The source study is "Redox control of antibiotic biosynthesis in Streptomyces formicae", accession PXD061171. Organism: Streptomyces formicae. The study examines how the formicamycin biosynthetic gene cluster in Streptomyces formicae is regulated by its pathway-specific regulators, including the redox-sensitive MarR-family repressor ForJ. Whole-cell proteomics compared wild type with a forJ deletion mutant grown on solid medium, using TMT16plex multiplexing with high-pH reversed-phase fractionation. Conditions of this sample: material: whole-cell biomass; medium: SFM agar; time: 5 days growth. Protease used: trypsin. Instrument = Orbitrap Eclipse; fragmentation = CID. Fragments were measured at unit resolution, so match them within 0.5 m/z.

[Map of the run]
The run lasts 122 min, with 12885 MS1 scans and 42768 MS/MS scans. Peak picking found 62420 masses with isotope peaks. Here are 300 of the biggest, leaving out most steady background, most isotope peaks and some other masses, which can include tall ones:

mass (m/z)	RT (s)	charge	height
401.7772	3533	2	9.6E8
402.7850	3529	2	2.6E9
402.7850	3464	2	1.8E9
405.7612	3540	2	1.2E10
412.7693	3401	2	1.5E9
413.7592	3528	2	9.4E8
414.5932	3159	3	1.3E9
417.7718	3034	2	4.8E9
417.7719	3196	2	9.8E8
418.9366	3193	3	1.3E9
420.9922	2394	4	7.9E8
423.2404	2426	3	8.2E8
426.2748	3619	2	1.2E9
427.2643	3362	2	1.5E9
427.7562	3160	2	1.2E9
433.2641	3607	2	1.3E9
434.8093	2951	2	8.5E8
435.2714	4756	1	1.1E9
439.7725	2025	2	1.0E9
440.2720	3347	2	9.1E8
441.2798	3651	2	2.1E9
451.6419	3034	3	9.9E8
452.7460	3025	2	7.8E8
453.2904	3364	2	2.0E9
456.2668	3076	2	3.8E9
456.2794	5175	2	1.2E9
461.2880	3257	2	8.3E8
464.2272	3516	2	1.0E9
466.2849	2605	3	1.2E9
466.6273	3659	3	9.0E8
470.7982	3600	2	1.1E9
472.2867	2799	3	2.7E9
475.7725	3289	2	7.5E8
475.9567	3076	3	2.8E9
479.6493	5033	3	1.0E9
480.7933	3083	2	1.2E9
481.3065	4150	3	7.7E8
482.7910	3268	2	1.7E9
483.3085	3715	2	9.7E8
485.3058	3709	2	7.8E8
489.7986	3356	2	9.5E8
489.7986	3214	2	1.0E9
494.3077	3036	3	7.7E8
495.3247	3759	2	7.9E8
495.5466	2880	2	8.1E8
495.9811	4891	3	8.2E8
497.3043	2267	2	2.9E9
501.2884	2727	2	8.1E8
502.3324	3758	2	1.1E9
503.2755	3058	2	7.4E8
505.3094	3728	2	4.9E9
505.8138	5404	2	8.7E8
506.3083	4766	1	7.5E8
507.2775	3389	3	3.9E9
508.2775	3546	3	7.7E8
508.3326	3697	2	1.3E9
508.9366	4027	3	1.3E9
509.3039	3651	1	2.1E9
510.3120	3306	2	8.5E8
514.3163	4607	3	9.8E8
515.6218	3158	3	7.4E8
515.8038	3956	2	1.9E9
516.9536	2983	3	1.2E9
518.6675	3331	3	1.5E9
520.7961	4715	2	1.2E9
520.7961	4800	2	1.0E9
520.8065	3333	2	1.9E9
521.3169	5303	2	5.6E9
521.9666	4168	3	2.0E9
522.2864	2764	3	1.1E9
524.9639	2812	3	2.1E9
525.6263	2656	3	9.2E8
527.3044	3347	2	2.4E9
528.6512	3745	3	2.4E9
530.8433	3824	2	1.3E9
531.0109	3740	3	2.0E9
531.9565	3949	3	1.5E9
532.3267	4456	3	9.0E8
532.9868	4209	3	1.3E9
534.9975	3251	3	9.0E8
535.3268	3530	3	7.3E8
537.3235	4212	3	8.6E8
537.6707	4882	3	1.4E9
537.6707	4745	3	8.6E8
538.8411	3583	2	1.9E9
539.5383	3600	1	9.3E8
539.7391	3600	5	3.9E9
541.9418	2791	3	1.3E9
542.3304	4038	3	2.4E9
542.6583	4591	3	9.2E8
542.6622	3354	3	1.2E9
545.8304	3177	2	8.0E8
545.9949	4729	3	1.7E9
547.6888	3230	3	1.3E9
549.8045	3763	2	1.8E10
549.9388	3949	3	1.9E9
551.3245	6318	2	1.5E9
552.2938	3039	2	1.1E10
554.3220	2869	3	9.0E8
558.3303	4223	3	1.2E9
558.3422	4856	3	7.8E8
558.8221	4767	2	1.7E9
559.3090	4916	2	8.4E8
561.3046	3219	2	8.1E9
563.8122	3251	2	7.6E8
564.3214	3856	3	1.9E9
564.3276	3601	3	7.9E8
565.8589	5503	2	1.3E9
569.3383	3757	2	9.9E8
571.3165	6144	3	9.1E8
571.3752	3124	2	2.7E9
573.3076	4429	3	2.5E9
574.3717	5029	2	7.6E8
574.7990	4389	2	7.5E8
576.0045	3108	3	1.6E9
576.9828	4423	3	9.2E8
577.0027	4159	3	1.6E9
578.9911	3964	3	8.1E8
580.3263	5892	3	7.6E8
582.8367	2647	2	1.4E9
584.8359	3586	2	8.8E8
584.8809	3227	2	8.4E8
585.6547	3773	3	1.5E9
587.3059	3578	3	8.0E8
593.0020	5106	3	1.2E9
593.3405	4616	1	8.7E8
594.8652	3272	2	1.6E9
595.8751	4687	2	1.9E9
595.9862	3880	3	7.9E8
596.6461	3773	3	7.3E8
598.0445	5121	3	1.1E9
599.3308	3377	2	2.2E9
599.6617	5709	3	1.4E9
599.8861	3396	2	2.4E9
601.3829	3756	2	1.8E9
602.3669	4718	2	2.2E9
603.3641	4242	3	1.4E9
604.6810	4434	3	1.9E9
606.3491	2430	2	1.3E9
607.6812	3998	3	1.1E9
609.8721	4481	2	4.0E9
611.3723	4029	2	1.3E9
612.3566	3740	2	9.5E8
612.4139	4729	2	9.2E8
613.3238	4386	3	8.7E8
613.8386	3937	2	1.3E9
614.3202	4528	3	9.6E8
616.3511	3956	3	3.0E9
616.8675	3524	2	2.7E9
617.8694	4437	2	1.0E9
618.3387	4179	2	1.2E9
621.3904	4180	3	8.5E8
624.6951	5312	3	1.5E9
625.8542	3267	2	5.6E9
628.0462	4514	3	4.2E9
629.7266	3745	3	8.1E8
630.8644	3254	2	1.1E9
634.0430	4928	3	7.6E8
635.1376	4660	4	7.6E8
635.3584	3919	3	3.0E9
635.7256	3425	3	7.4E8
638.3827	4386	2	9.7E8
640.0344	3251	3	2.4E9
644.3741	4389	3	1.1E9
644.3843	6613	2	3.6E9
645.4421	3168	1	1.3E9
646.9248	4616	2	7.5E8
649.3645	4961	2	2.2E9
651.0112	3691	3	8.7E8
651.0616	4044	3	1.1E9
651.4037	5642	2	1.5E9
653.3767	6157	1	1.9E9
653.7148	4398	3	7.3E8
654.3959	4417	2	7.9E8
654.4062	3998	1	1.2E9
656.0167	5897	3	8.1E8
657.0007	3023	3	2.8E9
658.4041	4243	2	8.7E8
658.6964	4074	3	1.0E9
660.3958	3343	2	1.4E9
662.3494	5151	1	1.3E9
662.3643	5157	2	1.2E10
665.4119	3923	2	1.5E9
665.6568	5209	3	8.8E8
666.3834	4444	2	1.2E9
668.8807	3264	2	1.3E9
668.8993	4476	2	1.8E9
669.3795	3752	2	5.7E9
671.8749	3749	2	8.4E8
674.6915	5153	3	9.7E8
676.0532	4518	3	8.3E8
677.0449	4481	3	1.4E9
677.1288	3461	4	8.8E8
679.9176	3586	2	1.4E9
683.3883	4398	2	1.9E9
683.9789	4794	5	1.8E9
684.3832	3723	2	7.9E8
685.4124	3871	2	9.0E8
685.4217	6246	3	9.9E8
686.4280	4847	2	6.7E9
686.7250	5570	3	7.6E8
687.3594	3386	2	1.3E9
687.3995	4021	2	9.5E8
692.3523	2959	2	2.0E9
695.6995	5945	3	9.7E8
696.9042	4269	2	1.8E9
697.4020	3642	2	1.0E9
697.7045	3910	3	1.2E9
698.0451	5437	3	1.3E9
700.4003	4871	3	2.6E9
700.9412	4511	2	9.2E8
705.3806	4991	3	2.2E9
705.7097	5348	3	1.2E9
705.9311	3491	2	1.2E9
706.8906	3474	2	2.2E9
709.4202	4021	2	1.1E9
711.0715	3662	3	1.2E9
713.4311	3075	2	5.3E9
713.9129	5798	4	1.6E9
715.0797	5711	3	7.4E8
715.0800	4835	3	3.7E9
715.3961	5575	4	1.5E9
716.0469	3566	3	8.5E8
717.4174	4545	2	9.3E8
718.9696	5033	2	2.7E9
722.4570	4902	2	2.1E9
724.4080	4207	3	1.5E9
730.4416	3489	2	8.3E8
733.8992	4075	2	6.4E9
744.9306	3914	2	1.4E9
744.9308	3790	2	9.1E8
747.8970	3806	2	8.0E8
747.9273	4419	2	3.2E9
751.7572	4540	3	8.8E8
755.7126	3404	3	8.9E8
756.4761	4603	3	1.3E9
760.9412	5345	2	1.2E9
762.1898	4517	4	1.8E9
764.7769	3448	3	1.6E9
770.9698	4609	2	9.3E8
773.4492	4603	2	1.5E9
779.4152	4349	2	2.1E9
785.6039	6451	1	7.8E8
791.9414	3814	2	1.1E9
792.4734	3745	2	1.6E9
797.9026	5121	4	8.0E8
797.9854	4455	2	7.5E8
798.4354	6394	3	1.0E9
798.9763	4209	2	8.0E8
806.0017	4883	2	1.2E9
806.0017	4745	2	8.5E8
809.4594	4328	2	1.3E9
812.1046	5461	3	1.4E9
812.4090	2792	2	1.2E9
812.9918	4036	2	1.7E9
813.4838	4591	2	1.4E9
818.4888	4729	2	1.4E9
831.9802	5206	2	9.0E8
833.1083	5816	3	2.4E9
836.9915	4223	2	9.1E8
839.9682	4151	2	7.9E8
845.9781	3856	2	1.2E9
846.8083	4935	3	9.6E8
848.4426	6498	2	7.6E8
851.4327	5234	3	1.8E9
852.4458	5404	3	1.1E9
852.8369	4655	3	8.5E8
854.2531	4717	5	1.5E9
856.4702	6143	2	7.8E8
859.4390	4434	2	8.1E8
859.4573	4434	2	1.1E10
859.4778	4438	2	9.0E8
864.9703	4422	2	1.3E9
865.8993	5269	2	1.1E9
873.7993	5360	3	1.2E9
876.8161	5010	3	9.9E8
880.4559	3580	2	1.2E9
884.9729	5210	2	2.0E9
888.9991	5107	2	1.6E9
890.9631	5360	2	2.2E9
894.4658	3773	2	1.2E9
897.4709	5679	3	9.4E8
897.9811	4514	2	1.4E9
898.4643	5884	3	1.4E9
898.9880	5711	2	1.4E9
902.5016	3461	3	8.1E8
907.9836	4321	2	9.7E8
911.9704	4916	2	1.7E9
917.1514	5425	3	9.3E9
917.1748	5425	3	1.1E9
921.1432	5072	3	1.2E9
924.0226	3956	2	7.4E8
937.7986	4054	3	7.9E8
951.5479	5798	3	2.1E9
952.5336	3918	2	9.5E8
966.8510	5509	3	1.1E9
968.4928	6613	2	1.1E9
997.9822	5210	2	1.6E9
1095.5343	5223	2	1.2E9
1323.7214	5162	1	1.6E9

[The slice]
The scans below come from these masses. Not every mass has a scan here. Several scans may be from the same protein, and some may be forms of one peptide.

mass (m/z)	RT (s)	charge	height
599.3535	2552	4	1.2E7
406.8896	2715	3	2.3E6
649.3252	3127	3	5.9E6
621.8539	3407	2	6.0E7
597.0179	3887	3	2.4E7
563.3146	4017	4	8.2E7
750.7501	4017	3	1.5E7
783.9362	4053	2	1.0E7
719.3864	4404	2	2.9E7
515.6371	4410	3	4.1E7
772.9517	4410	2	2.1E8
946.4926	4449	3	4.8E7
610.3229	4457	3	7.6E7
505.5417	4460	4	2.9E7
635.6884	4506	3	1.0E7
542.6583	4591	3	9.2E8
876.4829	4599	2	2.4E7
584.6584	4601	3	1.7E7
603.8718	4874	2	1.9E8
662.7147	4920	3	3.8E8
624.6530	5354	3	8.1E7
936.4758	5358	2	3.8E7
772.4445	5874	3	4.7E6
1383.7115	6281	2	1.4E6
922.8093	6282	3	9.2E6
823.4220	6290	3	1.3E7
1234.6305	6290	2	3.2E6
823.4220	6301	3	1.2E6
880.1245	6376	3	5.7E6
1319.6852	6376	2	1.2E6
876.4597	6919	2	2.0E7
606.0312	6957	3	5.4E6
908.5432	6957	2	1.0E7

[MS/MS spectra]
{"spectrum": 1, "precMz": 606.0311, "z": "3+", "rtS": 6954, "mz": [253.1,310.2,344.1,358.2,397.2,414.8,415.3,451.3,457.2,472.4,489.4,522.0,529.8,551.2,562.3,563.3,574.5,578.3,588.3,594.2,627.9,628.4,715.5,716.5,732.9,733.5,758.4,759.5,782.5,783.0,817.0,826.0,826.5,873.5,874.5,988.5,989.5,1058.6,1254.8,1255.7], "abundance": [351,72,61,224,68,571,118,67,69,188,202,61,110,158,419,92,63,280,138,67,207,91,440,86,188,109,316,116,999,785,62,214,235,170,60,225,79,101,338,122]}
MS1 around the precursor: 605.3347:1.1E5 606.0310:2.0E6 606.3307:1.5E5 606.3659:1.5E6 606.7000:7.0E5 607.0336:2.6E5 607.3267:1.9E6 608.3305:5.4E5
Candidate sequences:
#1 (+304.21)-LAILLDDPVPLVSF (confidence 99%)
Source protein: Probable nitronate monooxygenase (KY5_2668c, A0A291Q843)
Peak identities: b12^2+ (782.5), b5^2+ (414.8), b4 (715.5), y5 (562.3), y2 (253.1), b9 (1254.8), y7 (758.4), b8^2+ (578.3), y9 (988.5), b13^2+ (826.0), b9^2+ (627.9), b2 (489.4), b6^2+ or b2-17 (472.4), b11^2+ (732.9), y8 (873.5), b9 isotope (1255.7), y7 isotope (759.5), b7^2+ (529.8), b7 (1058.6), y5 isotope (563.3), b4 isotope (716.5), y9 isotope (989.5), a3 (574.5), b13-18^2+ (817.0), y8 isotope (874.5)

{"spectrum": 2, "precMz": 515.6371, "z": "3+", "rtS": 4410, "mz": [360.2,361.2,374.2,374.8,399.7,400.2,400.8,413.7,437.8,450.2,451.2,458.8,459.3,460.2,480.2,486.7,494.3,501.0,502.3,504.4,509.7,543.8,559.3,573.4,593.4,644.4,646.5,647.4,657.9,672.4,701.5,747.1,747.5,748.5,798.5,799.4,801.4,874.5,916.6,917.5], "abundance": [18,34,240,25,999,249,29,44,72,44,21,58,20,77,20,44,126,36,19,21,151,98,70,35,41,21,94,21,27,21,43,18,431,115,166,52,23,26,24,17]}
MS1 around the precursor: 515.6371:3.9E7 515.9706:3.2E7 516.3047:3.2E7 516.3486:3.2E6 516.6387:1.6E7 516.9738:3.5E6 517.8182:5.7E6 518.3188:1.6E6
Candidate sequences:
#1 (+304.21)-VELTPGAADLVR (confidence 99%)
Source protein: UDP-glucose 4-epimerase (KY5_0767, A0A291Q2S5)
Peak identities: y8^2+ (399.7), b4 (747.5), b4^2+ (374.2), y8 (798.5), precursor-18^3+ (509.7), b4 isotope (748.5), b3 (646.5), y8 isotope (799.4), y9^2+ (450.2), y7 (701.5), y5 (573.4), b3 isotope (647.4), y6 (644.4), y4 (502.3)

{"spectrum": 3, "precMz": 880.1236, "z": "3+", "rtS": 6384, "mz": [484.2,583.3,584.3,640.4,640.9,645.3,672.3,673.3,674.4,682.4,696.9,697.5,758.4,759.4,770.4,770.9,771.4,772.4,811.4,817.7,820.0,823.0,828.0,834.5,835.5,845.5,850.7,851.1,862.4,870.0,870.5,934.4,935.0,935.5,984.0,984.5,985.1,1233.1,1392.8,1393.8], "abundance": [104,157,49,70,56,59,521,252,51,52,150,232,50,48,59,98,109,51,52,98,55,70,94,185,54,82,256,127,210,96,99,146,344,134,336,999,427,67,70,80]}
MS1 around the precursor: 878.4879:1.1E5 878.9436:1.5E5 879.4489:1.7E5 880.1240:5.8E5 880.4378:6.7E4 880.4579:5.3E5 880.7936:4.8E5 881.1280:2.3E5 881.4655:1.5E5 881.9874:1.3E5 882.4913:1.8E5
Candidate sequences:
#1 (+304.21)-AVSLNVEDFIFQAEVPQEEVA (confidence 60%)
#2 another sequence or form (confidence 40%)
Source protein: Transcription termination/antitermination protein NusG (nusG, A0A291QE65), if the peptide is right
Peak identities: b15^2+ (984.5), y6 (672.3), b14^2+ (935.0), y6 isotope (673.3), b12^2+ (834.5), b10^2+ (696.9), y7 (771.4), b13^2+ (870.0), b9^2+ (640.4), b10 (1392.8), b11^2+ (770.4), y7 isotope (772.4)

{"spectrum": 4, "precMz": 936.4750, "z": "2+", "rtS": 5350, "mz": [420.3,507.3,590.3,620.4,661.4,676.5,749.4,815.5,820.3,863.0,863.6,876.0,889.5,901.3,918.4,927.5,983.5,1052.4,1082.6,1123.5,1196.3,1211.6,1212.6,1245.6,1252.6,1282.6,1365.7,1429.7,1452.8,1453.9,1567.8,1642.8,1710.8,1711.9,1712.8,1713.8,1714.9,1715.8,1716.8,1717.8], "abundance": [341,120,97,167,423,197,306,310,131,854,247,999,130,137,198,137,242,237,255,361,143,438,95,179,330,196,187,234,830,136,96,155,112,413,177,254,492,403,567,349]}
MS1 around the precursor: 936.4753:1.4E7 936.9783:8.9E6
Candidate sequences:
#1 (+304.21)-DSIEAYVEAFGPGGR (confidence 99%)
Source protein: DeoR-family transcriptional regulator (KY5_1439c, A0A291Q4N6)
Peak identities: y14 (1452.8), b8 (1211.6), y7 (661.4), y11 (1123.5), b1 (420.3), y12 (1252.6), b4 (749.4), b7 (1082.6), b6 (983.5), y10 (1052.4), b10 (1429.7), b9 (1282.6), y13 (1365.7), b3 (620.4), precursor-18^2+ (927.5), y14 isotope (1453.9), b5 (820.3), y9 (889.5), b2 (507.3), y6 (590.3), b8 isotope (1212.6)

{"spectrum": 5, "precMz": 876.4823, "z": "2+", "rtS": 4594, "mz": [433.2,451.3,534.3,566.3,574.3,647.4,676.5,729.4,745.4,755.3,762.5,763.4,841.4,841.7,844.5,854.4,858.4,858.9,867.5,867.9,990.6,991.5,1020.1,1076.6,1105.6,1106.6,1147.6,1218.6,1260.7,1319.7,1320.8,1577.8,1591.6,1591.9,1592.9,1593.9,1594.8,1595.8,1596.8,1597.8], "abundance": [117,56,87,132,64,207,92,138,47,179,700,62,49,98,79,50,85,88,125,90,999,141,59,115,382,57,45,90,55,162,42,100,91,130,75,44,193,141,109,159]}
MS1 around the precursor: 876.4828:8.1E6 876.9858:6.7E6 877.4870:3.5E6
Candidate sequences:
#1 (+304.21)-QTLN(+0.98)GQEALAFVR (confidence 99%)
Source protein: Cell envelope-associated transcriptional attenuator LytR-CpsA-Psr (KY5_3213, A0A291Q945)
Peak identities: y9 (990.6), b4 (762.5), y10 (1105.6), b3 (647.4), y12 (1319.7), y9 isotope (991.5), precursor-18^2+ (867.5), b1 (433.2), b7 (1076.6), b12 (1577.8), y6 (676.5), y11 (1218.6), b2 (534.3), b4 isotope (763.4), y10 isotope (1106.6), b9 (1260.7), b4-17 (745.4), b8 (1147.6), y12 isotope (1320.8)

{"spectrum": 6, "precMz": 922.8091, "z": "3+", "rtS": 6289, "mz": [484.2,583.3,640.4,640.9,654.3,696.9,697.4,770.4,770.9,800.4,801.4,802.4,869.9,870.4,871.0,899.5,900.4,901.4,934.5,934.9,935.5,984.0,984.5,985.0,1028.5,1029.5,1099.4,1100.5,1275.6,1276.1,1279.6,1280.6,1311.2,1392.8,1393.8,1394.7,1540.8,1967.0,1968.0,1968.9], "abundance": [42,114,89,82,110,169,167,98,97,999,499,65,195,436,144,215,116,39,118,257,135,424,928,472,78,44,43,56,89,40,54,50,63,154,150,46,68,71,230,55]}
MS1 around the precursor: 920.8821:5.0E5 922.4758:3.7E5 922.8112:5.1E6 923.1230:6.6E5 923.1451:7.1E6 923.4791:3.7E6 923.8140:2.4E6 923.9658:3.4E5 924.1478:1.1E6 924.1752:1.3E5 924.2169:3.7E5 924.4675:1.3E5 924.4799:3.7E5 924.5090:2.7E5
Candidate sequences:
#1 (+304.21)-AVSLNVEDFIFQAEVPQEEVAQ (confidence 90%)
Source protein: Transcription termination/antitermination protein NusG (nusG, A0A291QE65)
Peak identities: y7 (800.4), b15^2+ (984.5), y7 isotope (801.4), b13^2+ (870.4), b14^2+ (934.9), y8 (899.5), b10^2+ (696.9), b10 (1392.8), b10 isotope (1393.8), y8 isotope (900.4), b11^2+ (770.4), b9^2+ (640.4), b20^2+ (1275.6), y9 (1028.5), b15 (1967.0), b9 (1279.6), b9 isotope (1280.6), y9 isotope (1029.5), y10 (1099.4)

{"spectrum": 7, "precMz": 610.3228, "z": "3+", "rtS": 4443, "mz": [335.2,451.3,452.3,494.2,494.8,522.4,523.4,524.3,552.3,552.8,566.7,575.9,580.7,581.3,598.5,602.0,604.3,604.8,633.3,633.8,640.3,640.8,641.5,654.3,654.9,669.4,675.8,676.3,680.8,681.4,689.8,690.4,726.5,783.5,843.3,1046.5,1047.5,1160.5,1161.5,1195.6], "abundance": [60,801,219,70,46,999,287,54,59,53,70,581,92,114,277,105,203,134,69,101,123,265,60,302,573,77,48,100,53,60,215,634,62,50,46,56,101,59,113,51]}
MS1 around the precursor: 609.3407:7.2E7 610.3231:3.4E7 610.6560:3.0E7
Candidate sequences:
#1 IDHYAEIGFGGFAK(+304.21) (confidence 90%)
Source protein: Cell envelope-associated transcriptional attenuator LytR-CpsA-Psr (KY5_3213, A0A291Q945)
Peak identities: y2 (522.4), y1 (451.3), b12^2+ (654.3), y2 isotope (523.4), y1 isotope (452.3), b13^2+ (689.8), precursor-18^3+ (604.3), b11^2+ (581.3), y3 (669.4), y7^2+ (494.2), y4 (726.5), y3^2+ (335.2), b10^2+ (552.3), b11 (1160.5), b9 (1046.5), b13-18^2+ (680.8), y5 (783.5)

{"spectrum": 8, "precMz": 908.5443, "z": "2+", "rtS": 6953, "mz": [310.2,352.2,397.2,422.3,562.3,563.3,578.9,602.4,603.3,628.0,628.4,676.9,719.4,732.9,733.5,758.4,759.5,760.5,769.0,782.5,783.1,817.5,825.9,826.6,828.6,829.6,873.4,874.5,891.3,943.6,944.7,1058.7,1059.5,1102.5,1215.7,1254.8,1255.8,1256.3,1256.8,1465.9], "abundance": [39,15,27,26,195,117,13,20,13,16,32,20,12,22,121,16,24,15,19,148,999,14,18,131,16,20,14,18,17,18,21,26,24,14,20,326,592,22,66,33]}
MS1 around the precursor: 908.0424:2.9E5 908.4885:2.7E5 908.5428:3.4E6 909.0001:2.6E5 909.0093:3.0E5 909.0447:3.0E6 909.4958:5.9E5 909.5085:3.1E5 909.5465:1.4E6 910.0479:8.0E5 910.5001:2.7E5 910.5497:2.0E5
The same neutral mass as scan 1, in a different charge state and at about the same time. Shared peaks include that scan's b7, b9 and y5.
Candidate sequences:
#1 (+304.21)-LAILLDDPVPLVSF (confidence 90%)
Source protein: Probable nitronate monooxygenase (KY5_2668c, A0A291Q843)
Peak identities: b9 (1254.8), y5 (562.3), b7 (1058.7), y3 (352.2)

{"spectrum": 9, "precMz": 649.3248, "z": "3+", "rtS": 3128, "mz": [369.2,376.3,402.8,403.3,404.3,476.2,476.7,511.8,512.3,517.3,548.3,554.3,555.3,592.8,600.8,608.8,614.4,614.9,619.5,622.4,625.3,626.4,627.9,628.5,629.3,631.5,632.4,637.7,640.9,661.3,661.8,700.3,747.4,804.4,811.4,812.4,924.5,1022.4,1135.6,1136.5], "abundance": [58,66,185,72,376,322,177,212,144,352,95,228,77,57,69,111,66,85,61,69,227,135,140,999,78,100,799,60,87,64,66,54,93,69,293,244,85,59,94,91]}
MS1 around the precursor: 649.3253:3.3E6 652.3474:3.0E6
Candidate sequences:
#1 (+304.21)-AGDAQGM(+15.99)ALWAGQGHR (confidence 99%)
Source protein: Probable nitronate monooxygenase (KY5_2668c, A0A291Q843)
Peak identities: b7^2+ (476.2), y7 (811.4), y5 (554.3), y6 (625.3), b8^2+ (511.8), b6^2+ (402.8), b3 (548.3), b9 (1135.6), b5 (747.4), y8 (924.5), y5 isotope (555.3), y11^2+ (600.8), b6 (804.4), b1 (376.3), b10^2+ (661.8), b4 (619.5), b8 (1022.4), y3 (369.2), y13^2+ (700.3)

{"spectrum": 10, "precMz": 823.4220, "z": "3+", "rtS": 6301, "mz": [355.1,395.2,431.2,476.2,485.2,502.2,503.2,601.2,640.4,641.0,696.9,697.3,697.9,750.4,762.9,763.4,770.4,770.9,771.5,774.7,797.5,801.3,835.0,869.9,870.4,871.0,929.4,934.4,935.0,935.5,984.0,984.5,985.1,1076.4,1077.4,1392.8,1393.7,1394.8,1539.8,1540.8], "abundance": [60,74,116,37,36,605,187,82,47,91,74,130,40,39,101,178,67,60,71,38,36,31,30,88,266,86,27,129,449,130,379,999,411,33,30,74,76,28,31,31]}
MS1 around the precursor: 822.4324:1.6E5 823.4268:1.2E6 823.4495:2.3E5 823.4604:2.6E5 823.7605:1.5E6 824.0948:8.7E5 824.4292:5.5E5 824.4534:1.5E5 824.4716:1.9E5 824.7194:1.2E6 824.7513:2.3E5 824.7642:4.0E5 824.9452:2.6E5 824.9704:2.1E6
Relative to scan 6, this peptide measures about 298.16 Da lighter. The peaks in common include that scan's b9^2+, b10, b10^2+, b11^2+, b14^2+ and b15^2+. Moved by the same mass: scan 6's y7 to 502.2 (y4 here), y8 to 601.2 (y5 here), y10 to 801.3 (y7 here).
Candidate sequences:
#1 (+304.21)-AVSLNVEDFIFQAEVPQEE (confidence 90%)
Source protein: Transcription termination/antitermination protein NusG (nusG, A0A291QE65)
Peak identities: b15^2+ (984.5), y4 (502.2), b14^2+ (935.0), y4 isotope (503.2), b10^2+ (697.3), b13^2+ (869.9), y5 (601.2), b10 isotope (1393.7), b10 (1392.8), b5-18 (771.5), b11^2+ (770.4), b9^2+ (640.4), y4-17 (485.2), y9 (1076.4), y7 (801.3), b11 (1539.8), b11 isotope (1540.8), y8 (929.4)

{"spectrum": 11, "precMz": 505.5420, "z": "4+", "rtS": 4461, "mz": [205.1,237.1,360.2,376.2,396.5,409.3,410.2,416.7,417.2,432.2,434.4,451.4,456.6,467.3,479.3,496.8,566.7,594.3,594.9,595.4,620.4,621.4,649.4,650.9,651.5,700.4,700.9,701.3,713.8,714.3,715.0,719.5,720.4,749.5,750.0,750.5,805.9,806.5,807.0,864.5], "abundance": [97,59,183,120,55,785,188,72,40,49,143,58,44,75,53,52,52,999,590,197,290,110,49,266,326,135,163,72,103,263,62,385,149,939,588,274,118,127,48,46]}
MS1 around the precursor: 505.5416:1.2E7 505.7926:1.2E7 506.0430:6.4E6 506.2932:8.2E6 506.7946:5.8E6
Candidate sequences:
#1 (+304.21)-APFVLPRPDEALPHR (confidence 99%)
Source protein: acetyl-CoA C-acyltransferase (KY5_7306, A0A291QLH1)
Peak identities: y10^2+ (594.3), b11^2+ (749.5), y3 (409.3), b4 (719.5), b3 (620.4), y11^2+ (650.9), b10^2+ (714.3), y3 isotope (410.2), b4^2+ (360.2), y12^2+ (700.9), b4 isotope (720.4), y11^3+ (434.4), b12^2+ (806.5), b1 (376.2), b3 isotope (621.4), y3^2+ (205.1), b9^2+ (649.4)

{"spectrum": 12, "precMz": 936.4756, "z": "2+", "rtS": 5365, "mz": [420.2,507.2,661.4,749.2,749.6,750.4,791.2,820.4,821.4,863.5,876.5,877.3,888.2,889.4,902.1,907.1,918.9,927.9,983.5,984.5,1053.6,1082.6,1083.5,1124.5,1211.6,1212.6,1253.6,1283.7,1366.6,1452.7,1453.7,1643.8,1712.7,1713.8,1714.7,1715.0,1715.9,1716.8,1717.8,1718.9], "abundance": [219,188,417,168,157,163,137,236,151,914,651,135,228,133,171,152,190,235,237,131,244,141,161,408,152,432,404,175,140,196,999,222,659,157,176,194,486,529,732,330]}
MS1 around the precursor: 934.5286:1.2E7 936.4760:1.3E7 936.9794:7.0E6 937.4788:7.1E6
Same precursor as scan 4 and at about the same time. Recurring here: that scan's b2, b5, b6, b7, b8, y7, y9 and y14.
Candidate sequences:
#1 (+304.21)-DSIEAYVEAFGPGGR (confidence 90%)
Source protein: DeoR-family transcriptional regulator (KY5_1439c, A0A291Q4N6)
Peak identities: y7 (661.4), b6 (983.5), b5 (820.4), b1 (420.2), y14 (1452.7), b2 (507.2), b8 (1211.6), b5 isotope (821.4), b7 (1082.6), y9 (889.4), b6 isotope (984.5)

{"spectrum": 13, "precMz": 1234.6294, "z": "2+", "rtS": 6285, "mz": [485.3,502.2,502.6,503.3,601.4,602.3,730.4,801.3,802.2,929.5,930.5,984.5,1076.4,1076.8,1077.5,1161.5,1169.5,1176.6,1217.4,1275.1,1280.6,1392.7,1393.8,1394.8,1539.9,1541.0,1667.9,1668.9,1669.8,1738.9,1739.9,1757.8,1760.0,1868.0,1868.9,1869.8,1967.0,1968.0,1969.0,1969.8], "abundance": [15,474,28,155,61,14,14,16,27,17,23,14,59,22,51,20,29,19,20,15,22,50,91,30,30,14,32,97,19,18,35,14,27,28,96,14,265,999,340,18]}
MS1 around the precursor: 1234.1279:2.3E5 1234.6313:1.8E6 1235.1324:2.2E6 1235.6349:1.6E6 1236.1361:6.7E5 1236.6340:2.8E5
Same neutral mass as scan 10, in a different charge state and at about the same time. Shared peaks include that scan's b10, b11, y4, y5, y8 and y9.
Candidate sequences:
#1 (+304.21)-AVSLNVEDFIFQAEVPQEE (confidence 90%)
Source protein: Transcription termination/antitermination protein NusG (nusG, A0A291QE65)
Peak identities: y4 (502.2), b15 (1967.0), y5 (601.4), y9 (1076.4), b10 (1392.7), b12 (1667.9), b11 (1539.9), b14 (1868.0), b13 (1738.9), y8 (929.5), b11 isotope (1541.0), y5 isotope (602.3), y6 (730.4)

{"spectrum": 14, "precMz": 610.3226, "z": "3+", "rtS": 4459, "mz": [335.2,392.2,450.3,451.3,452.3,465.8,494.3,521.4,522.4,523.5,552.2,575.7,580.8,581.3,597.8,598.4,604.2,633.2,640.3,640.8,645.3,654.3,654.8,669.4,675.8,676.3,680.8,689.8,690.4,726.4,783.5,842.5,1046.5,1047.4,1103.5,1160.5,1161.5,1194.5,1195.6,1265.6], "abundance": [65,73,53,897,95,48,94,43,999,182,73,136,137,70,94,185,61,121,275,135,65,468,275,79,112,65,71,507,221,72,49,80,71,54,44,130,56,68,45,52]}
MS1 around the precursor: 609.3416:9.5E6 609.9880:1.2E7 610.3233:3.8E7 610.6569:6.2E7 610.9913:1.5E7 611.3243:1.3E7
The same precursor as scan 7 and at about the same time. Recurring here: scan 7's b13^2+, y1, y2, y3, y3^2+, y4, y5 and y7^2+.
Candidate sequences:
#1 IDHYAEIGFGGFAK(+304.21) (confidence 99%)
Source protein: Cell envelope-associated transcriptional attenuator LytR-CpsA-Psr (KY5_3213, A0A291Q945)
Peak identities: y2 (522.4), y1 (451.3), b13^2+ (689.8), b12^2+ (654.3), y2 isotope (523.5), b11^2+ (580.8), b11 (1160.5), y1 isotope (452.3), y7^2+ (494.3), b7 (842.5), y3 (669.4), b10^2+ (552.2), y5^2+ (392.2), y4 (726.4), b13-18^2+ (680.8), b9 (1046.5), y3^2+ (335.2), b12-18^2+ (645.3), b11 isotope (1161.5), b9 isotope (1047.4), b8^2+ (450.3), y5 (783.5), y6^2+ (465.8), b10 (1103.5)

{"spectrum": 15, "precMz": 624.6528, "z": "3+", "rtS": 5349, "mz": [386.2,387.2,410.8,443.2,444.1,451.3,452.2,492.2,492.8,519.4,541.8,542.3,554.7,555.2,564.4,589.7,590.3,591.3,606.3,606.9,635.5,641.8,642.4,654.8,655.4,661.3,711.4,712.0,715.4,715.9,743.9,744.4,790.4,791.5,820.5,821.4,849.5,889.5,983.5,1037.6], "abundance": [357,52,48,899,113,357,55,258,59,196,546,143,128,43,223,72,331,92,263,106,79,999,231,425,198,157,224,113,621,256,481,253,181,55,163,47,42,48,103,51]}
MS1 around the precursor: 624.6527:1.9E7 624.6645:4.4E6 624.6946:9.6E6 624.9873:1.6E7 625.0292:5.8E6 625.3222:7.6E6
The same neutral mass as scan 12, at another charge and at about the same time. Shared peaks include scan 12's b5, b6, y7 and y9.
Candidate sequences:
#1 (+304.21)-DSIEAYVEAFGPGGR (confidence 99%)
Source protein: DeoR-family transcriptional regulator (KY5_1439c, A0A291Q4N6)
Peak identities: b9^2+ (641.8), y5 (443.2), b10^2+ (715.4), b7^2+ (541.8), b11^2+ (743.9), y4 (386.2), y6 (590.3), b8^2+ (606.3), y8 (790.4), b5 (820.5), y7 (661.3), y5 isotope (444.1), b6 (983.5), y6 isotope (591.3), y8 isotope (791.5), y4 isotope (387.2), b5^2+ (410.8), y9 (889.5), b5 isotope (821.4), b14^2+ (849.5)

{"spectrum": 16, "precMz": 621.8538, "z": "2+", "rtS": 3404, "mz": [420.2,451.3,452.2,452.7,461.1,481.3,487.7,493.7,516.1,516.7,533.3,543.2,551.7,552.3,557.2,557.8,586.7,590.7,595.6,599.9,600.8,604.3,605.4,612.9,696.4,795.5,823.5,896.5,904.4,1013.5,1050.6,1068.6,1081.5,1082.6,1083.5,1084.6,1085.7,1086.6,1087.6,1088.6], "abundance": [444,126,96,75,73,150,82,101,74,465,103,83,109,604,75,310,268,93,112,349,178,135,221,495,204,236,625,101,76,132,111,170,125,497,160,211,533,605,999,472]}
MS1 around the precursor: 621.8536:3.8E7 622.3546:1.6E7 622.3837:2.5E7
Candidate sequences:
#1 (+304.21)-DLYVTTAR (confidence 99%)
Source protein: SMP-30/gluconolactonase/LRE family protein (J4032_16335, A0ABY3WJU6)
Peak identities: y7 (823.5), precursor-18^2+ (612.9), b1 (420.2), b4 (795.5), b3 (696.4), b7 (1068.6), b7-18 (1050.6), b2 (533.3), b5 (896.5)

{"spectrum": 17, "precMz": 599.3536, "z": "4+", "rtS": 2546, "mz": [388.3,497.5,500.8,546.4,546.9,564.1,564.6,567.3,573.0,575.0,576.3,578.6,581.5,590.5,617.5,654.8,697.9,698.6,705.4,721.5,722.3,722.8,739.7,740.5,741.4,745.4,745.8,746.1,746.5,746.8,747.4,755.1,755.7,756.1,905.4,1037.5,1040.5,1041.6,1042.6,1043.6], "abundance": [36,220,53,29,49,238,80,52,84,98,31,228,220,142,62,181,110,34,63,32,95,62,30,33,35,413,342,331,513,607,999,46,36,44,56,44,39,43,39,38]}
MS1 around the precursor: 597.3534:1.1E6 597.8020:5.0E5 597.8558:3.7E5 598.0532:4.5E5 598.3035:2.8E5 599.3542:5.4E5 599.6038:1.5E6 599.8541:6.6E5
Candidate sequences:
#1 (+304.21)-EAAEAEGK(+304.21)PAPQRK(+304.21) (confidence 65%)
#2 another sequence or form (confidence 35%)
Source protein: Transcription termination/antitermination protein NusG (nusG, A0A291QE65), if the peptide is right
Peak identities: b9^2+ (746.8), y8^2+ (745.4), y10^3+ (564.1), y8^3+ (497.5), y13^3+ (654.8), y2-17 (590.5), b8^2+ (697.9), b4 (705.4), b6 (905.4), y6^2+ (500.8)

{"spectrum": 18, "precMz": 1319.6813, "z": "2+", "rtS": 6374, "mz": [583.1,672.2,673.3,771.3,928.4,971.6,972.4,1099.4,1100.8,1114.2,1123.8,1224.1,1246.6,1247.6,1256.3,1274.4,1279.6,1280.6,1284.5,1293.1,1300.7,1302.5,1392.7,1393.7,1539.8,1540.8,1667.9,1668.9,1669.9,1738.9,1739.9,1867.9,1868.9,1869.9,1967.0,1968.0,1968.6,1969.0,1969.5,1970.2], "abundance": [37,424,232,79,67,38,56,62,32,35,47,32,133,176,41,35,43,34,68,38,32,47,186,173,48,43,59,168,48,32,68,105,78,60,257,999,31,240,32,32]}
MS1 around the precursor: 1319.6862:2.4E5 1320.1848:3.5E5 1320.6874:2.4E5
Relative to scan 6, the neutral mass is about 128.06 Da lighter. The peaks in common include that scan's b9, b10 and b15. Shifted by that mass: scan 6's y7 to 672.2 (y6 here), y8 to 771.3 (y7 here).
Candidate sequences:
#1 (+304.21)-AVSLNVEDFIFQAEVPQEEVA (confidence 90%)
Source protein: Transcription termination/antitermination protein NusG (nusG, A0A291QE65)
Peak identities: y6 (672.2), b15 (1967.0), y6 isotope (673.3), b10 (1392.7), b10 isotope (1393.7), y11 (1246.6), b14 (1867.9), y7 (771.3), b14 isotope (1868.9), y10 (1099.4), b12 (1667.9), b11 (1539.8), b11 isotope (1540.8), b9 (1279.6), b9 isotope (1280.6), b13 (1738.9)

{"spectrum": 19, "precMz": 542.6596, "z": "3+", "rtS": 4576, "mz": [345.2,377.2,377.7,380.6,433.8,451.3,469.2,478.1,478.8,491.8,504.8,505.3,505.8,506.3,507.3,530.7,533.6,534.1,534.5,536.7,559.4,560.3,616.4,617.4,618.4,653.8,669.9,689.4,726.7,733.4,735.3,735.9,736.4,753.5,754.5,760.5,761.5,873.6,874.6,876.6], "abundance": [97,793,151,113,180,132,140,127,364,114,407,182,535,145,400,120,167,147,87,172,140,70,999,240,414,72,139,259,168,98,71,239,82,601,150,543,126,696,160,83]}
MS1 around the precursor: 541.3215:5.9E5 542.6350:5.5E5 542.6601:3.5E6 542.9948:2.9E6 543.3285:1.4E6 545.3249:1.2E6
Candidate sequences:
#1 (+304.21)-LAEAALHGSALLR (confidence 99%)
Source protein: Oxidoreductase in 4-hydroxyproline catabolic gene cluster (KY5_6955c, A0A291QKI4)
Peak identities: y6 (616.4), y7^2+ (377.2), b6 (873.6), y7 (753.5), b5 (760.5), b7^2+ (505.8), b3 (618.4), y10^2+ (504.8), b4 (689.4), y6 isotope (617.4), y8^2+ (433.8), precursor-18^3+ (536.7), b12^2+ (726.7), b6 isotope (874.6), y7 isotope (754.5), y9^2+ (469.2), y5 (559.4), b11^2+ (669.9), b5 isotope (761.5), y7-17 (736.4)

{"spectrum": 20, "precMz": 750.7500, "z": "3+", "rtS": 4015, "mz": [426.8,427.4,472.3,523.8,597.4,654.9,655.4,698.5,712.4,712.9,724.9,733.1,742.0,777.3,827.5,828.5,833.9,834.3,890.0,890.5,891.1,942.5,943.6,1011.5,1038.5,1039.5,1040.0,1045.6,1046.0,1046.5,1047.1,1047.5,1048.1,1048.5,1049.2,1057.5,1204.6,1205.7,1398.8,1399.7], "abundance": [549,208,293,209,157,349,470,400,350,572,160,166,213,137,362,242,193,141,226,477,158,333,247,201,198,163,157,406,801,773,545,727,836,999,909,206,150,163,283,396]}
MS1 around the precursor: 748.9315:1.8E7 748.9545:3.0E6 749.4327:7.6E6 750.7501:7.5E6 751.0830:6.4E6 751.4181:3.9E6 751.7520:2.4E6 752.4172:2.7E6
Candidate sequences:
#1 (+304.21)-K(+304.21)DGHFDDELLPVTR (confidence 99%)
Source protein: acetyl-CoA C-acyltransferase (KY5_7306, A0A291QLH1)
Peak identities: b4 (1046.5), b7^2+ (712.9), b2^2+ (426.8), b6^2+ (655.4), y6 (698.5), y7 (827.5), y8 (942.5), y4 (472.3), y12 (1398.8), y8 isotope (943.6), y7 isotope (828.5), b10^2+ (890.0), b4^2+ (523.8), y9 (1057.5), b13^2+ (1038.5), b9^2+ (833.9), b5^2+ (597.4), y10 (1204.6), b8^2+ (777.3)

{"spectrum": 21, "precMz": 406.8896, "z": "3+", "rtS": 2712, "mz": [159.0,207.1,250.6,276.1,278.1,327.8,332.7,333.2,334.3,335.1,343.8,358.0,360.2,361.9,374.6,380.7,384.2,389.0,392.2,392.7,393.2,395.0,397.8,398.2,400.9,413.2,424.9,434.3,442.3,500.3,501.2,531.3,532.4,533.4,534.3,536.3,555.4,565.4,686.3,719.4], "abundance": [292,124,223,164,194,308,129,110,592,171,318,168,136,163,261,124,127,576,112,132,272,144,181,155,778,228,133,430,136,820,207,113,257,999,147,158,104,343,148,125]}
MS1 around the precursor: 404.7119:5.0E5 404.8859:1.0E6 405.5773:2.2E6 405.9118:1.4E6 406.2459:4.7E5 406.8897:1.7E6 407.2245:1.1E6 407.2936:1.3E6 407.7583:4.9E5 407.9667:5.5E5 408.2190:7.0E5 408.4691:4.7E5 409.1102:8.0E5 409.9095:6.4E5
Candidate sequences:
#1 (+304.21)-EVWSHTR (confidence 98%)
Source protein: UDP-glucose 4-epimerase (KY5_0767, A0A291Q2S5)
Peak identities: b2 (533.4), y4 (500.3), precursor-18^3+ (400.9), b1 (434.3), y5^2+ (343.8), imm W (159.0), y6^2+ (393.2), y3 (413.2), y4^2+ (250.6), y4 isotope (501.2), y2 (276.1), y5 (686.3), b2 isotope (534.3), b3 (719.4)

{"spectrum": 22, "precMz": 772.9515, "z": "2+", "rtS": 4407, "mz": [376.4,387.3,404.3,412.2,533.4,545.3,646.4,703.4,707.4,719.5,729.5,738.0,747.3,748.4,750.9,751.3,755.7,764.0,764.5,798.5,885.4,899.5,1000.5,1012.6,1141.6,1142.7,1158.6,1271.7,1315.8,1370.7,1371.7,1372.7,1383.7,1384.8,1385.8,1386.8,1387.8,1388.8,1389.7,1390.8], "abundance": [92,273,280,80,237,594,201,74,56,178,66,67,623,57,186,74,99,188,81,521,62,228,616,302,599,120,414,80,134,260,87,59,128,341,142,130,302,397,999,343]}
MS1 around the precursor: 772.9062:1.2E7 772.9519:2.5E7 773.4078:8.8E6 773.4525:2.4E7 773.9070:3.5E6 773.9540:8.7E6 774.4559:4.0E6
The same neutral mass as scan 2, at another charge and at about the same time. The peaks in common include that scan's b3, b4 and y8.
Candidate sequences:
#1 (+304.21)-VELTPGAADLVR (confidence 99%)
Source protein: UDP-glucose 4-epimerase (KY5_0767, A0A291Q2S5)
Peak identities: b4 (747.3), y11 (1141.6), y8 (798.5), b9 (1158.6), y10 (1012.6), b1 (404.3), y3 (387.3), b11 (1370.7), b2 (533.4), y9 (899.5), b3 (646.4), precursor-18^2+ (764.0), a4 (719.5), y11 isotope (1142.7), a1 (376.4), b11 isotope (1371.7), b10 (1271.7), b4-18 (729.5), b4 isotope (748.4)

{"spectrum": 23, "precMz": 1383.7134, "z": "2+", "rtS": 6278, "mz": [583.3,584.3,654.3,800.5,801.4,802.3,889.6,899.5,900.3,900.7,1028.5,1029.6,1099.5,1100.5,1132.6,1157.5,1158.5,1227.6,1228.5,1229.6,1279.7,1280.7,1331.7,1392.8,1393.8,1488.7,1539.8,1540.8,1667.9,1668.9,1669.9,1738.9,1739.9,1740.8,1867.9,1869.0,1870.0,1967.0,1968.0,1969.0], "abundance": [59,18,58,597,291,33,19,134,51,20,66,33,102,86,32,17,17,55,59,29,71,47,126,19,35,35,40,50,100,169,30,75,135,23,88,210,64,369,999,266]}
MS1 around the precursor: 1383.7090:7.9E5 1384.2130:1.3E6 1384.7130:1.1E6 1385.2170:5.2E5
The same neutral mass as scan 6, in a different charge state and at about the same time. Shared peaks include scan 6's b9, b10, b15, y7, y8, y9 and y10.
Candidate sequences:
#1 (+304.21)-AVSLNVEDFIFQAEVPQEEVAQ (confidence 90%)
Source protein: Transcription termination/antitermination protein NusG (nusG, A0A291QE65)
Peak identities: y7 (800.5), b15 (1967.0), y7 isotope (801.4), y8 (899.5), y10 (1099.5), b12 (1667.9), b14 (1867.9), y10 isotope (1100.5), b13 (1738.9), b9 (1279.7), y9 (1028.5), y11 (1227.6), y8 isotope (900.3), b9 isotope (1280.7), b11 (1539.8), y9 isotope (1029.6), b8 (1132.6), b10 (1392.8)

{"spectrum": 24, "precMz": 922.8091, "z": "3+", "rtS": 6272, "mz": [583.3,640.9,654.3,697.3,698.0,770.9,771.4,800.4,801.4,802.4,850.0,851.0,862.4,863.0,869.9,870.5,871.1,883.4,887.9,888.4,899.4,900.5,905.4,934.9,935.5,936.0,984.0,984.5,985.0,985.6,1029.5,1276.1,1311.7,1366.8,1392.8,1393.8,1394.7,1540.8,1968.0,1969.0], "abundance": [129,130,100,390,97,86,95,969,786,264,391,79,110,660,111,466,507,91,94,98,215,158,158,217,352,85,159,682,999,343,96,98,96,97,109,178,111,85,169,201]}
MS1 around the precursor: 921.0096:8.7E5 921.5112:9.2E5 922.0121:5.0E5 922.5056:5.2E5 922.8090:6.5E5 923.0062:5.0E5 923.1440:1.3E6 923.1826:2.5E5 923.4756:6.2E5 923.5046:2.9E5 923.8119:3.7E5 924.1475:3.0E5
Same precursor as scan 6 and at about the same time. The peaks in common include scan 6's b10, b14^2+, b15^2+, y7 and y8.
Candidate sequences:
#1 (+304.21)-AVSLNVEDFIFQAEVPQEEVAQ (confidence 60%)
#2 another sequence or form (confidence 40%)
Source protein: Transcription termination/antitermination protein NusG (nusG, A0A291QE65), if the peptide is right
Peak identities: y7 (800.4), b14^2+ (934.9), y8 (899.4), b15^2+ (984.0), y8 isotope (900.5), b13^2+ (869.9), b10 (1392.8), b6 (888.4), b5-18 (771.4), b11^2+ (770.9)

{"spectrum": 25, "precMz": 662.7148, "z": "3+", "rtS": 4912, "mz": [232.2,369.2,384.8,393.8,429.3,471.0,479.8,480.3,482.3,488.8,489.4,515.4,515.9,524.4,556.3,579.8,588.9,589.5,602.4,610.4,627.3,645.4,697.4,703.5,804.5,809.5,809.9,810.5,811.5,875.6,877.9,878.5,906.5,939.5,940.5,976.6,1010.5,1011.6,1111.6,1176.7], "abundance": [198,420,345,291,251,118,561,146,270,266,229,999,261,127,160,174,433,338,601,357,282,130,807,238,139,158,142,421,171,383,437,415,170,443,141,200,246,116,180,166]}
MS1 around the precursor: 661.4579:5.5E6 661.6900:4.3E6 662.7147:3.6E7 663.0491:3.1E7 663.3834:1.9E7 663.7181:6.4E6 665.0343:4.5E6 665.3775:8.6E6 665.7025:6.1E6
Candidate sequences:
#1 (+304.21)-LALTTATAELSQLHGR (confidence 99%)
Source protein: RNA polymerase sigma factor (KY5_5371c, A0A291QFA0)
Peak identities: b8-18^2+ (515.4), y6 (697.4), b3 (602.4), y8 (939.5), b14^2+ (877.9), b9^2+ (588.9), y7 (810.5), y3 (369.2), b6 (875.6), y5 (610.4), y4 (482.3), b7^2+ (488.8), y9 (1010.5), b4 (703.5), b2 (489.4), b7 (976.6), y2 (232.2), y10 (1111.6), b9-18^2+ (579.8), y7 isotope (811.5), b15^2+ (906.5), b9 (1176.7), y10^2+ (556.3), b13^2+ (809.5), y8 isotope (940.5), b5 (804.5), b10^2+ (645.4), b8^2+ (524.4), y9 isotope (1011.6)

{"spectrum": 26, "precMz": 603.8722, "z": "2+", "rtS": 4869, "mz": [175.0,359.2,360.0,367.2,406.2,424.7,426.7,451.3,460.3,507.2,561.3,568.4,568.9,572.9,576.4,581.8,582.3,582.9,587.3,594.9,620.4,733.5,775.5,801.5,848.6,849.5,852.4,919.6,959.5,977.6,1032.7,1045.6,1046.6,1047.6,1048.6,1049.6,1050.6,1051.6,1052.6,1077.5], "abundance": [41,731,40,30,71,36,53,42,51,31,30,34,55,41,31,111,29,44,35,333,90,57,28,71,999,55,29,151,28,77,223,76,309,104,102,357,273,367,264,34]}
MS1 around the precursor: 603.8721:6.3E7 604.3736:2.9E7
Candidate sequences:
#1 (+304.21)-TTLLDALR (confidence 99%)
Source protein: Periplasmic aromatic aldehyde oxidoreductase, iron-sulfur subunit YagT (KY5_0467c, A0A291Q1W6)
Peak identities: b5 (848.6), y3 (359.2), precursor-18^2+ (594.9), b7 (1032.7), b6 (919.6), b3 (620.4), y7 (801.5), b1 (406.2), b4 (733.5), b5 isotope (849.5), y1 (175.0), y3 isotope (360.0), y5 (587.3), b2 (507.2)

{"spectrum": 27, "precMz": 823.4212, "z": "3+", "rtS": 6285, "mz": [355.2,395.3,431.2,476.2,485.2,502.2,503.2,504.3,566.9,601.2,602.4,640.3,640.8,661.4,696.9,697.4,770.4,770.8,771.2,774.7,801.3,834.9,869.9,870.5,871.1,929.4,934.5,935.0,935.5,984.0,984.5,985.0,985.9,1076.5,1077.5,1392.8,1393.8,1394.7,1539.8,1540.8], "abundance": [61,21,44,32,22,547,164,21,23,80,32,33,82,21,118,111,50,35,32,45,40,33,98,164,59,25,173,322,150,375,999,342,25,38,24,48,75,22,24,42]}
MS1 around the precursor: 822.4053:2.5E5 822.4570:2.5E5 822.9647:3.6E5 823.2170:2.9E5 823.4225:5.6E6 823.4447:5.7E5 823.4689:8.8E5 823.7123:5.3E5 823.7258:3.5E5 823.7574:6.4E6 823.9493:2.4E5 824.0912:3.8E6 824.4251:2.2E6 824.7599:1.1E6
Same precursor as scan 10 and at about the same time. Recurring here: scan 10's b13^2+, b14^2+, b15^2+, y4, y5, y7, y8 and y9.
Candidate sequences:
#1 (+304.21)-AVSLNVEDFIFQAEVPQEE (confidence 90%)
Source protein: Transcription termination/antitermination protein NusG (nusG, A0A291QE65)
Peak identities: b15^2+ (984.5), y4 (502.2), b14^2+ (935.0), y4 isotope (503.2), b10^2+ (696.9), b13^2+ (869.9), b9^2+ (640.8), y5 (601.2), b11^2+ (770.4), b10 (1392.8), y7 (801.3), y9 (1076.5), b12^2+ (834.9), y5 isotope (602.4), y8 (929.4), y9 isotope (1077.5), b11 (1539.8), y4-17 (485.2)

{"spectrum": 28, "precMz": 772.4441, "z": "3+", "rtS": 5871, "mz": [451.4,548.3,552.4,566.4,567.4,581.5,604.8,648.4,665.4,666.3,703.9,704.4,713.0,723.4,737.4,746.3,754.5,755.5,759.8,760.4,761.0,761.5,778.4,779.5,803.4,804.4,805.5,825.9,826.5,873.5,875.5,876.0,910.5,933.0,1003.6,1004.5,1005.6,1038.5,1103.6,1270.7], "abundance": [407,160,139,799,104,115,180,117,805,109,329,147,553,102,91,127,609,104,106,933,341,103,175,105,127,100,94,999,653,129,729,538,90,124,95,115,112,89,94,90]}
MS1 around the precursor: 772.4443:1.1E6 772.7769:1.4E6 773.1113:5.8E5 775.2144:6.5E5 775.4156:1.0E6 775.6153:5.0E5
Candidate sequences:
#1 (+304.21)-LYPTMGAGLDTLIVDK(+304.21) (confidence 99%)
Source protein: Cell envelope-associated transcriptional attenuator LytR-CpsA-Psr (KY5_3213, A0A291Q945)
Peak identities: b13^2+ (825.9), y3 (665.4), y2 (566.4), b14^2+ (875.5), b11^2+ (713.0), y1 (451.4), y11^2+ or b11-18^2+ (703.9), b9^2+ (604.8), y4 (778.4), b8^2+ or y2-18 (548.3), b15^2+ (933.0), y3-17 (648.4), b2 (581.5), y3 isotope (666.3), y2 isotope (567.4), b5 (910.5), b7 (1038.5)

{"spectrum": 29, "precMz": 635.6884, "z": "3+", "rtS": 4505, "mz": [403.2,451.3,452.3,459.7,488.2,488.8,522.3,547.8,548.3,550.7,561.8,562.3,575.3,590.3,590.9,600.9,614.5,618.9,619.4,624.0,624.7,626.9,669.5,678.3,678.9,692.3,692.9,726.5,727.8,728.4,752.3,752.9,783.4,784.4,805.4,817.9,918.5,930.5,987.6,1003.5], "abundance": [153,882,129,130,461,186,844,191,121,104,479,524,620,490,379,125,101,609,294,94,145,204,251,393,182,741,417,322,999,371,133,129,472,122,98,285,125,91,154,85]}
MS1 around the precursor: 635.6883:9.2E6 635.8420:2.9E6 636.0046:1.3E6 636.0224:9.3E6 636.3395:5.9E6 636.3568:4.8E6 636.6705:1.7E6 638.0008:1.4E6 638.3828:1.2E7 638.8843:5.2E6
Relative to scan 7, the neutral mass is about 76.10 Da heavier. Recurring here: that scan's y1, y2, y3, y4 and y5. Shifted by that mass, divided by the ion's charge: scan 7's b10^2+ to 590.3 (b8^2+ here), b11^2+ to 618.9 (b9^2+ here), b12^2+ to 692.3 (b10^2+ here), b13^2+ to 727.8 (b11^2+ here).
Candidate sequences:
#1 (+304.21)-HYAEIGFGGFAK(+304.21) (confidence 99%)
Source protein: Cell envelope-associated transcriptional attenuator LytR-CpsA-Psr (KY5_3213, A0A291Q945)
Peak identities: b11^2+ (727.8), y1 (451.3), y2 (522.3), b10^2+ (692.3), b9^2+ (618.9), b7^2+ (562.3), b8^2+ (590.3), y5 (783.4), b6^2+ (488.2), y4 (726.5), y3 (669.5), y7 (987.6), b4^2+ (403.2), b5^2+ (459.7), y1 isotope (452.3), b5 (918.5), y5 isotope (784.4), y8^2+ (550.7), b4 (805.4), y6 (930.5)

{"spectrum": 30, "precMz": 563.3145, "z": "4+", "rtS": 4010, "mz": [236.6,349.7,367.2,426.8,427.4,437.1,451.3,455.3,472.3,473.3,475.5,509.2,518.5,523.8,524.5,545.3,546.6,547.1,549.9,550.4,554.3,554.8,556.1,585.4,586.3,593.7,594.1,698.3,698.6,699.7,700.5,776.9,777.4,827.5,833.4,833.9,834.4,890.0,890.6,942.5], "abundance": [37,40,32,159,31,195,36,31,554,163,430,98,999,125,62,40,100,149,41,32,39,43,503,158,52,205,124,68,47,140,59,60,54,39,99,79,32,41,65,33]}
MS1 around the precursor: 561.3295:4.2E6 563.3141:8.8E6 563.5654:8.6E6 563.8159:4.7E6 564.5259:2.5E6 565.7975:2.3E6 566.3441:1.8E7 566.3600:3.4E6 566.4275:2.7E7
The same neutral mass as scan 20, in a different charge state and at about the same time. The peaks in common include scan 20's b4^2+, b8^2+, b9^2+, b10^2+, y4, y6, y7 and y8.
Candidate sequences:
#1 (+304.21)-K(+304.21)DGHFDDELLPVTR (confidence 99%)
Source protein: acetyl-CoA C-acyltransferase (KY5_7306, A0A291QLH1)
Peak identities: b8^3+ (518.5), y4 (472.3), b9^3+ (556.1), b7^3+ (475.5), b10^3+ or y10-18^2+ (593.7), y4 isotope (473.3), b2^2+ (426.8), y5 (585.4), y12^2+ (699.7), b4^2+ (523.8), b9^2+ (833.4), y6 (698.3), b8^2+ (776.9), y5 isotope (586.3), b10^2+ (890.0), y6^2+ (349.7), y7 (827.5), y4^2+ (236.6), y8 (942.5)

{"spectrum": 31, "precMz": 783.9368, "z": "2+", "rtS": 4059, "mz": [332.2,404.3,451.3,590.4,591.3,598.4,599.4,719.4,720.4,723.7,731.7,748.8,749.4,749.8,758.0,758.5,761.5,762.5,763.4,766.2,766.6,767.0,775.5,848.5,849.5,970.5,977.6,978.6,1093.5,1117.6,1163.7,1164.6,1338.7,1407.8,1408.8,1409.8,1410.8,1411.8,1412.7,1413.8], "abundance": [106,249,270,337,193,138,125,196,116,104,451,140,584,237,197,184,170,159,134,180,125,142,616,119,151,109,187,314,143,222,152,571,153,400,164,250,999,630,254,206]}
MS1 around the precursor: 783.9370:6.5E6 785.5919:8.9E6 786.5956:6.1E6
Candidate sequences:
#1 (+304.21)-VADESYFK(+304.21) (confidence 99%)
Source protein: Oligopeptide ABC transporter, periplasmic oligopeptide-binding protein OppA (KY5_5209, A0A291QFD3)
Peak identities: b3 (590.4), y1 (451.3), b1 (404.3), b4 (719.4), y5 (977.6), y3 (761.5), y7 (1163.7), y2 (598.4), y4 (848.5), b4 isotope (720.4)

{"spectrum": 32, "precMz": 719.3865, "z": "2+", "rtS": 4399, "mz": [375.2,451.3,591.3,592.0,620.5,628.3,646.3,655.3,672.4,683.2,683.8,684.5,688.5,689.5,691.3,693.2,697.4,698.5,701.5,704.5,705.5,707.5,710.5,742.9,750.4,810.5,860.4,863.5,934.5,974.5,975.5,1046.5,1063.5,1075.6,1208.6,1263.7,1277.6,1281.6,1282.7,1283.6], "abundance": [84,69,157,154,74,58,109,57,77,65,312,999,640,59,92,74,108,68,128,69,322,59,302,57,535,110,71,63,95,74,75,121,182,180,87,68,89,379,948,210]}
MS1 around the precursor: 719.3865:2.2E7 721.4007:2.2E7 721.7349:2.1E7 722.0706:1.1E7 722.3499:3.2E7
Candidate sequences:
#1 (+304.21)-SWGDLAETVR (confidence 99%)
Source protein: O-methyltransferase (KY5_0012c, A0A291Q0B0)
Peak identities: y6 (688.5), b4 (750.4), precursor-18^2+ (710.5), b7 (1063.5), y9 (1046.5), b6 (934.5), y3 (375.2), y8 (860.4), b9 (1263.7), b5 (863.5), y6 isotope (689.5)

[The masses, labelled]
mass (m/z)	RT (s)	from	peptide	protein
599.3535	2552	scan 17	(+304.21)-EAAEAEGK(+304.21)PAPQRK(+304.21) (uncertain)	nusG, if the peptide is right
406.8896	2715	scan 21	(+304.21)-EVWSHTR	UDP-glucose 4-epimerase (A0A291Q2S5)
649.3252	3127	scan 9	(+304.21)-AGDAQGM(+15.99)ALWAGQGHR	Probable nitronate monooxygenase (A0A291Q843)
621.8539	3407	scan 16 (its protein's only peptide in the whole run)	(+304.21)-DLYVTTAR	SMP-30/gluconolactonase/LRE family protein (A0ABY3WJU6) (rests on one peptide)
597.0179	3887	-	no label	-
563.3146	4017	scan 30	(+304.21)-K(+304.21)DGHFDDELLPVTR	acetyl-CoA C-acyltransferase (A0A291QLH1)
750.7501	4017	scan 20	(+304.21)-K(+304.21)DGHFDDELLPVTR	acetyl-CoA C-acyltransferase (A0A291QLH1)
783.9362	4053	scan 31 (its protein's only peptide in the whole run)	(+304.21)-VADESYFK(+304.21)	Oligopeptide ABC transporter, periplasmic oligopeptide-binding protein OppA (A0A291QFD3) (rests on one peptide)
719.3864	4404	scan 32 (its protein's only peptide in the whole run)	(+304.21)-SWGDLAETVR	O-methyltransferase (A0A291Q0B0) (rests on one peptide)
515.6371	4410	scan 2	(+304.21)-VELTPGAADLVR	UDP-glucose 4-epimerase (A0A291Q2S5)
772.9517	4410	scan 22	(+304.21)-VELTPGAADLVR	UDP-glucose 4-epimerase (A0A291Q2S5)
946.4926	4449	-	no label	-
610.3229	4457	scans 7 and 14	IDHYAEIGFGGFAK(+304.21)	Cell envelope-associated transcriptional attenuator LytR-CpsA-Psr (A0A291Q945)
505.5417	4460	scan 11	(+304.21)-APFVLPRPDEALPHR	acetyl-CoA C-acyltransferase (A0A291QLH1)
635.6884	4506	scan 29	(+304.21)-HYAEIGFGGFAK(+304.21)	Cell envelope-associated transcriptional attenuator LytR-CpsA-Psr (A0A291Q945)
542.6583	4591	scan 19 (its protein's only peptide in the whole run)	(+304.21)-LAEAALHGSALLR	Oxidoreductase in 4-hydroxyproline catabolic gene cluster (A0A291QKI4) (rests on one peptide)
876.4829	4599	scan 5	(+304.21)-QTLN(+0.98)GQEALAFVR	Cell envelope-associated transcriptional attenuator LytR-CpsA-Psr (A0A291Q945)
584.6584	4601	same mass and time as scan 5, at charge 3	(+304.21)-QTLN(+0.98)GQEALAFVR	Cell envelope-associated transcriptional attenuator LytR-CpsA-Psr (A0A291Q945)
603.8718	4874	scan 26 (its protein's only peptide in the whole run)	(+304.21)-TTLLDALR	Periplasmic aromatic aldehyde oxidoreductase, iron-sulfur subunit YagT (A0A291Q1W6) (rests on one peptide)
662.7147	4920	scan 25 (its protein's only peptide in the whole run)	(+304.21)-LALTTATAELSQLHGR	RNA polymerase sigma factor (A0A291QFA0) (rests on one peptide)
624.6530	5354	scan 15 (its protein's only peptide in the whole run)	(+304.21)-DSIEAYVEAFGPGGR	DeoR-family transcriptional regulator (A0A291Q4N6) (rests on one peptide)
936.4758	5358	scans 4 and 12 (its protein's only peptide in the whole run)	(+304.21)-DSIEAYVEAFGPGGR	DeoR-family transcriptional regulator (A0A291Q4N6) (rests on one peptide)
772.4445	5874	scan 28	(+304.21)-LYPTMGAGLDTLIVDK(+304.21)	Cell envelope-associated transcriptional attenuator LytR-CpsA-Psr (A0A291Q945)
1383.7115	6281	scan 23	(+304.21)-AVSLNVEDFIFQAEVPQEEVAQ	nusG
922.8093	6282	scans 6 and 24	(+304.21)-AVSLNVEDFIFQAEVPQEEVAQ	nusG
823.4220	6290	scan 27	(+304.21)-AVSLNVEDFIFQAEVPQEE	nusG
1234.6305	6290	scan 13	(+304.21)-AVSLNVEDFIFQAEVPQEE	nusG
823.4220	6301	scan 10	(+304.21)-AVSLNVEDFIFQAEVPQEE	nusG
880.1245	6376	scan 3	(+304.21)-AVSLNVEDFIFQAEVPQEEVA (uncertain)	nusG, if the peptide is right
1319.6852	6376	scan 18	(+304.21)-AVSLNVEDFIFQAEVPQEEVA	nusG
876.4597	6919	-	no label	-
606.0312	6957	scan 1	(+304.21)-LAILLDDPVPLVSF	Probable nitronate monooxygenase (A0A291Q843)
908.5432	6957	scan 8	(+304.21)-LAILLDDPVPLVSF	Probable nitronate monooxygenase (A0A291Q843)

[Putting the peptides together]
- Scans 1, 8 and 9: 2 peptides of Probable nitronate monooxygenase (KY5_2668c, A0A291Q843). These scans cover residues 98-111 and 294-309 of its 343 residues.
- Scans 2, 21 and 22: 2 peptides of UDP-glucose 4-epimerase (KY5_0767, A0A291Q2S5). These scans cover residues 14-25 and 87-93 of its 125 residues.
- Scans 5, 7, 14, 28 and 29: 4 peptides of Cell envelope-associated transcriptional attenuator LytR-CpsA-Psr (KY5_3213, A0A291Q945). These scans cover residues 283-296, 326-338 and 376-391 of its 453 residues.
- Scans 6, 10, 13, 18, 23 and 27: 3 peptides of Transcription termination/antitermination protein NusG (nusG, A0A291QE65). These scans cover residues 127-148 of its 293 residues. Scans 3, 17 and 24 may belong here too.
- Scans 11, 20 and 30: 2 peptides of acetyl-CoA C-acyltransferase (KY5_7306, A0A291QLH1). These scans cover residues 123-137 and 197-210 of its 395 residues.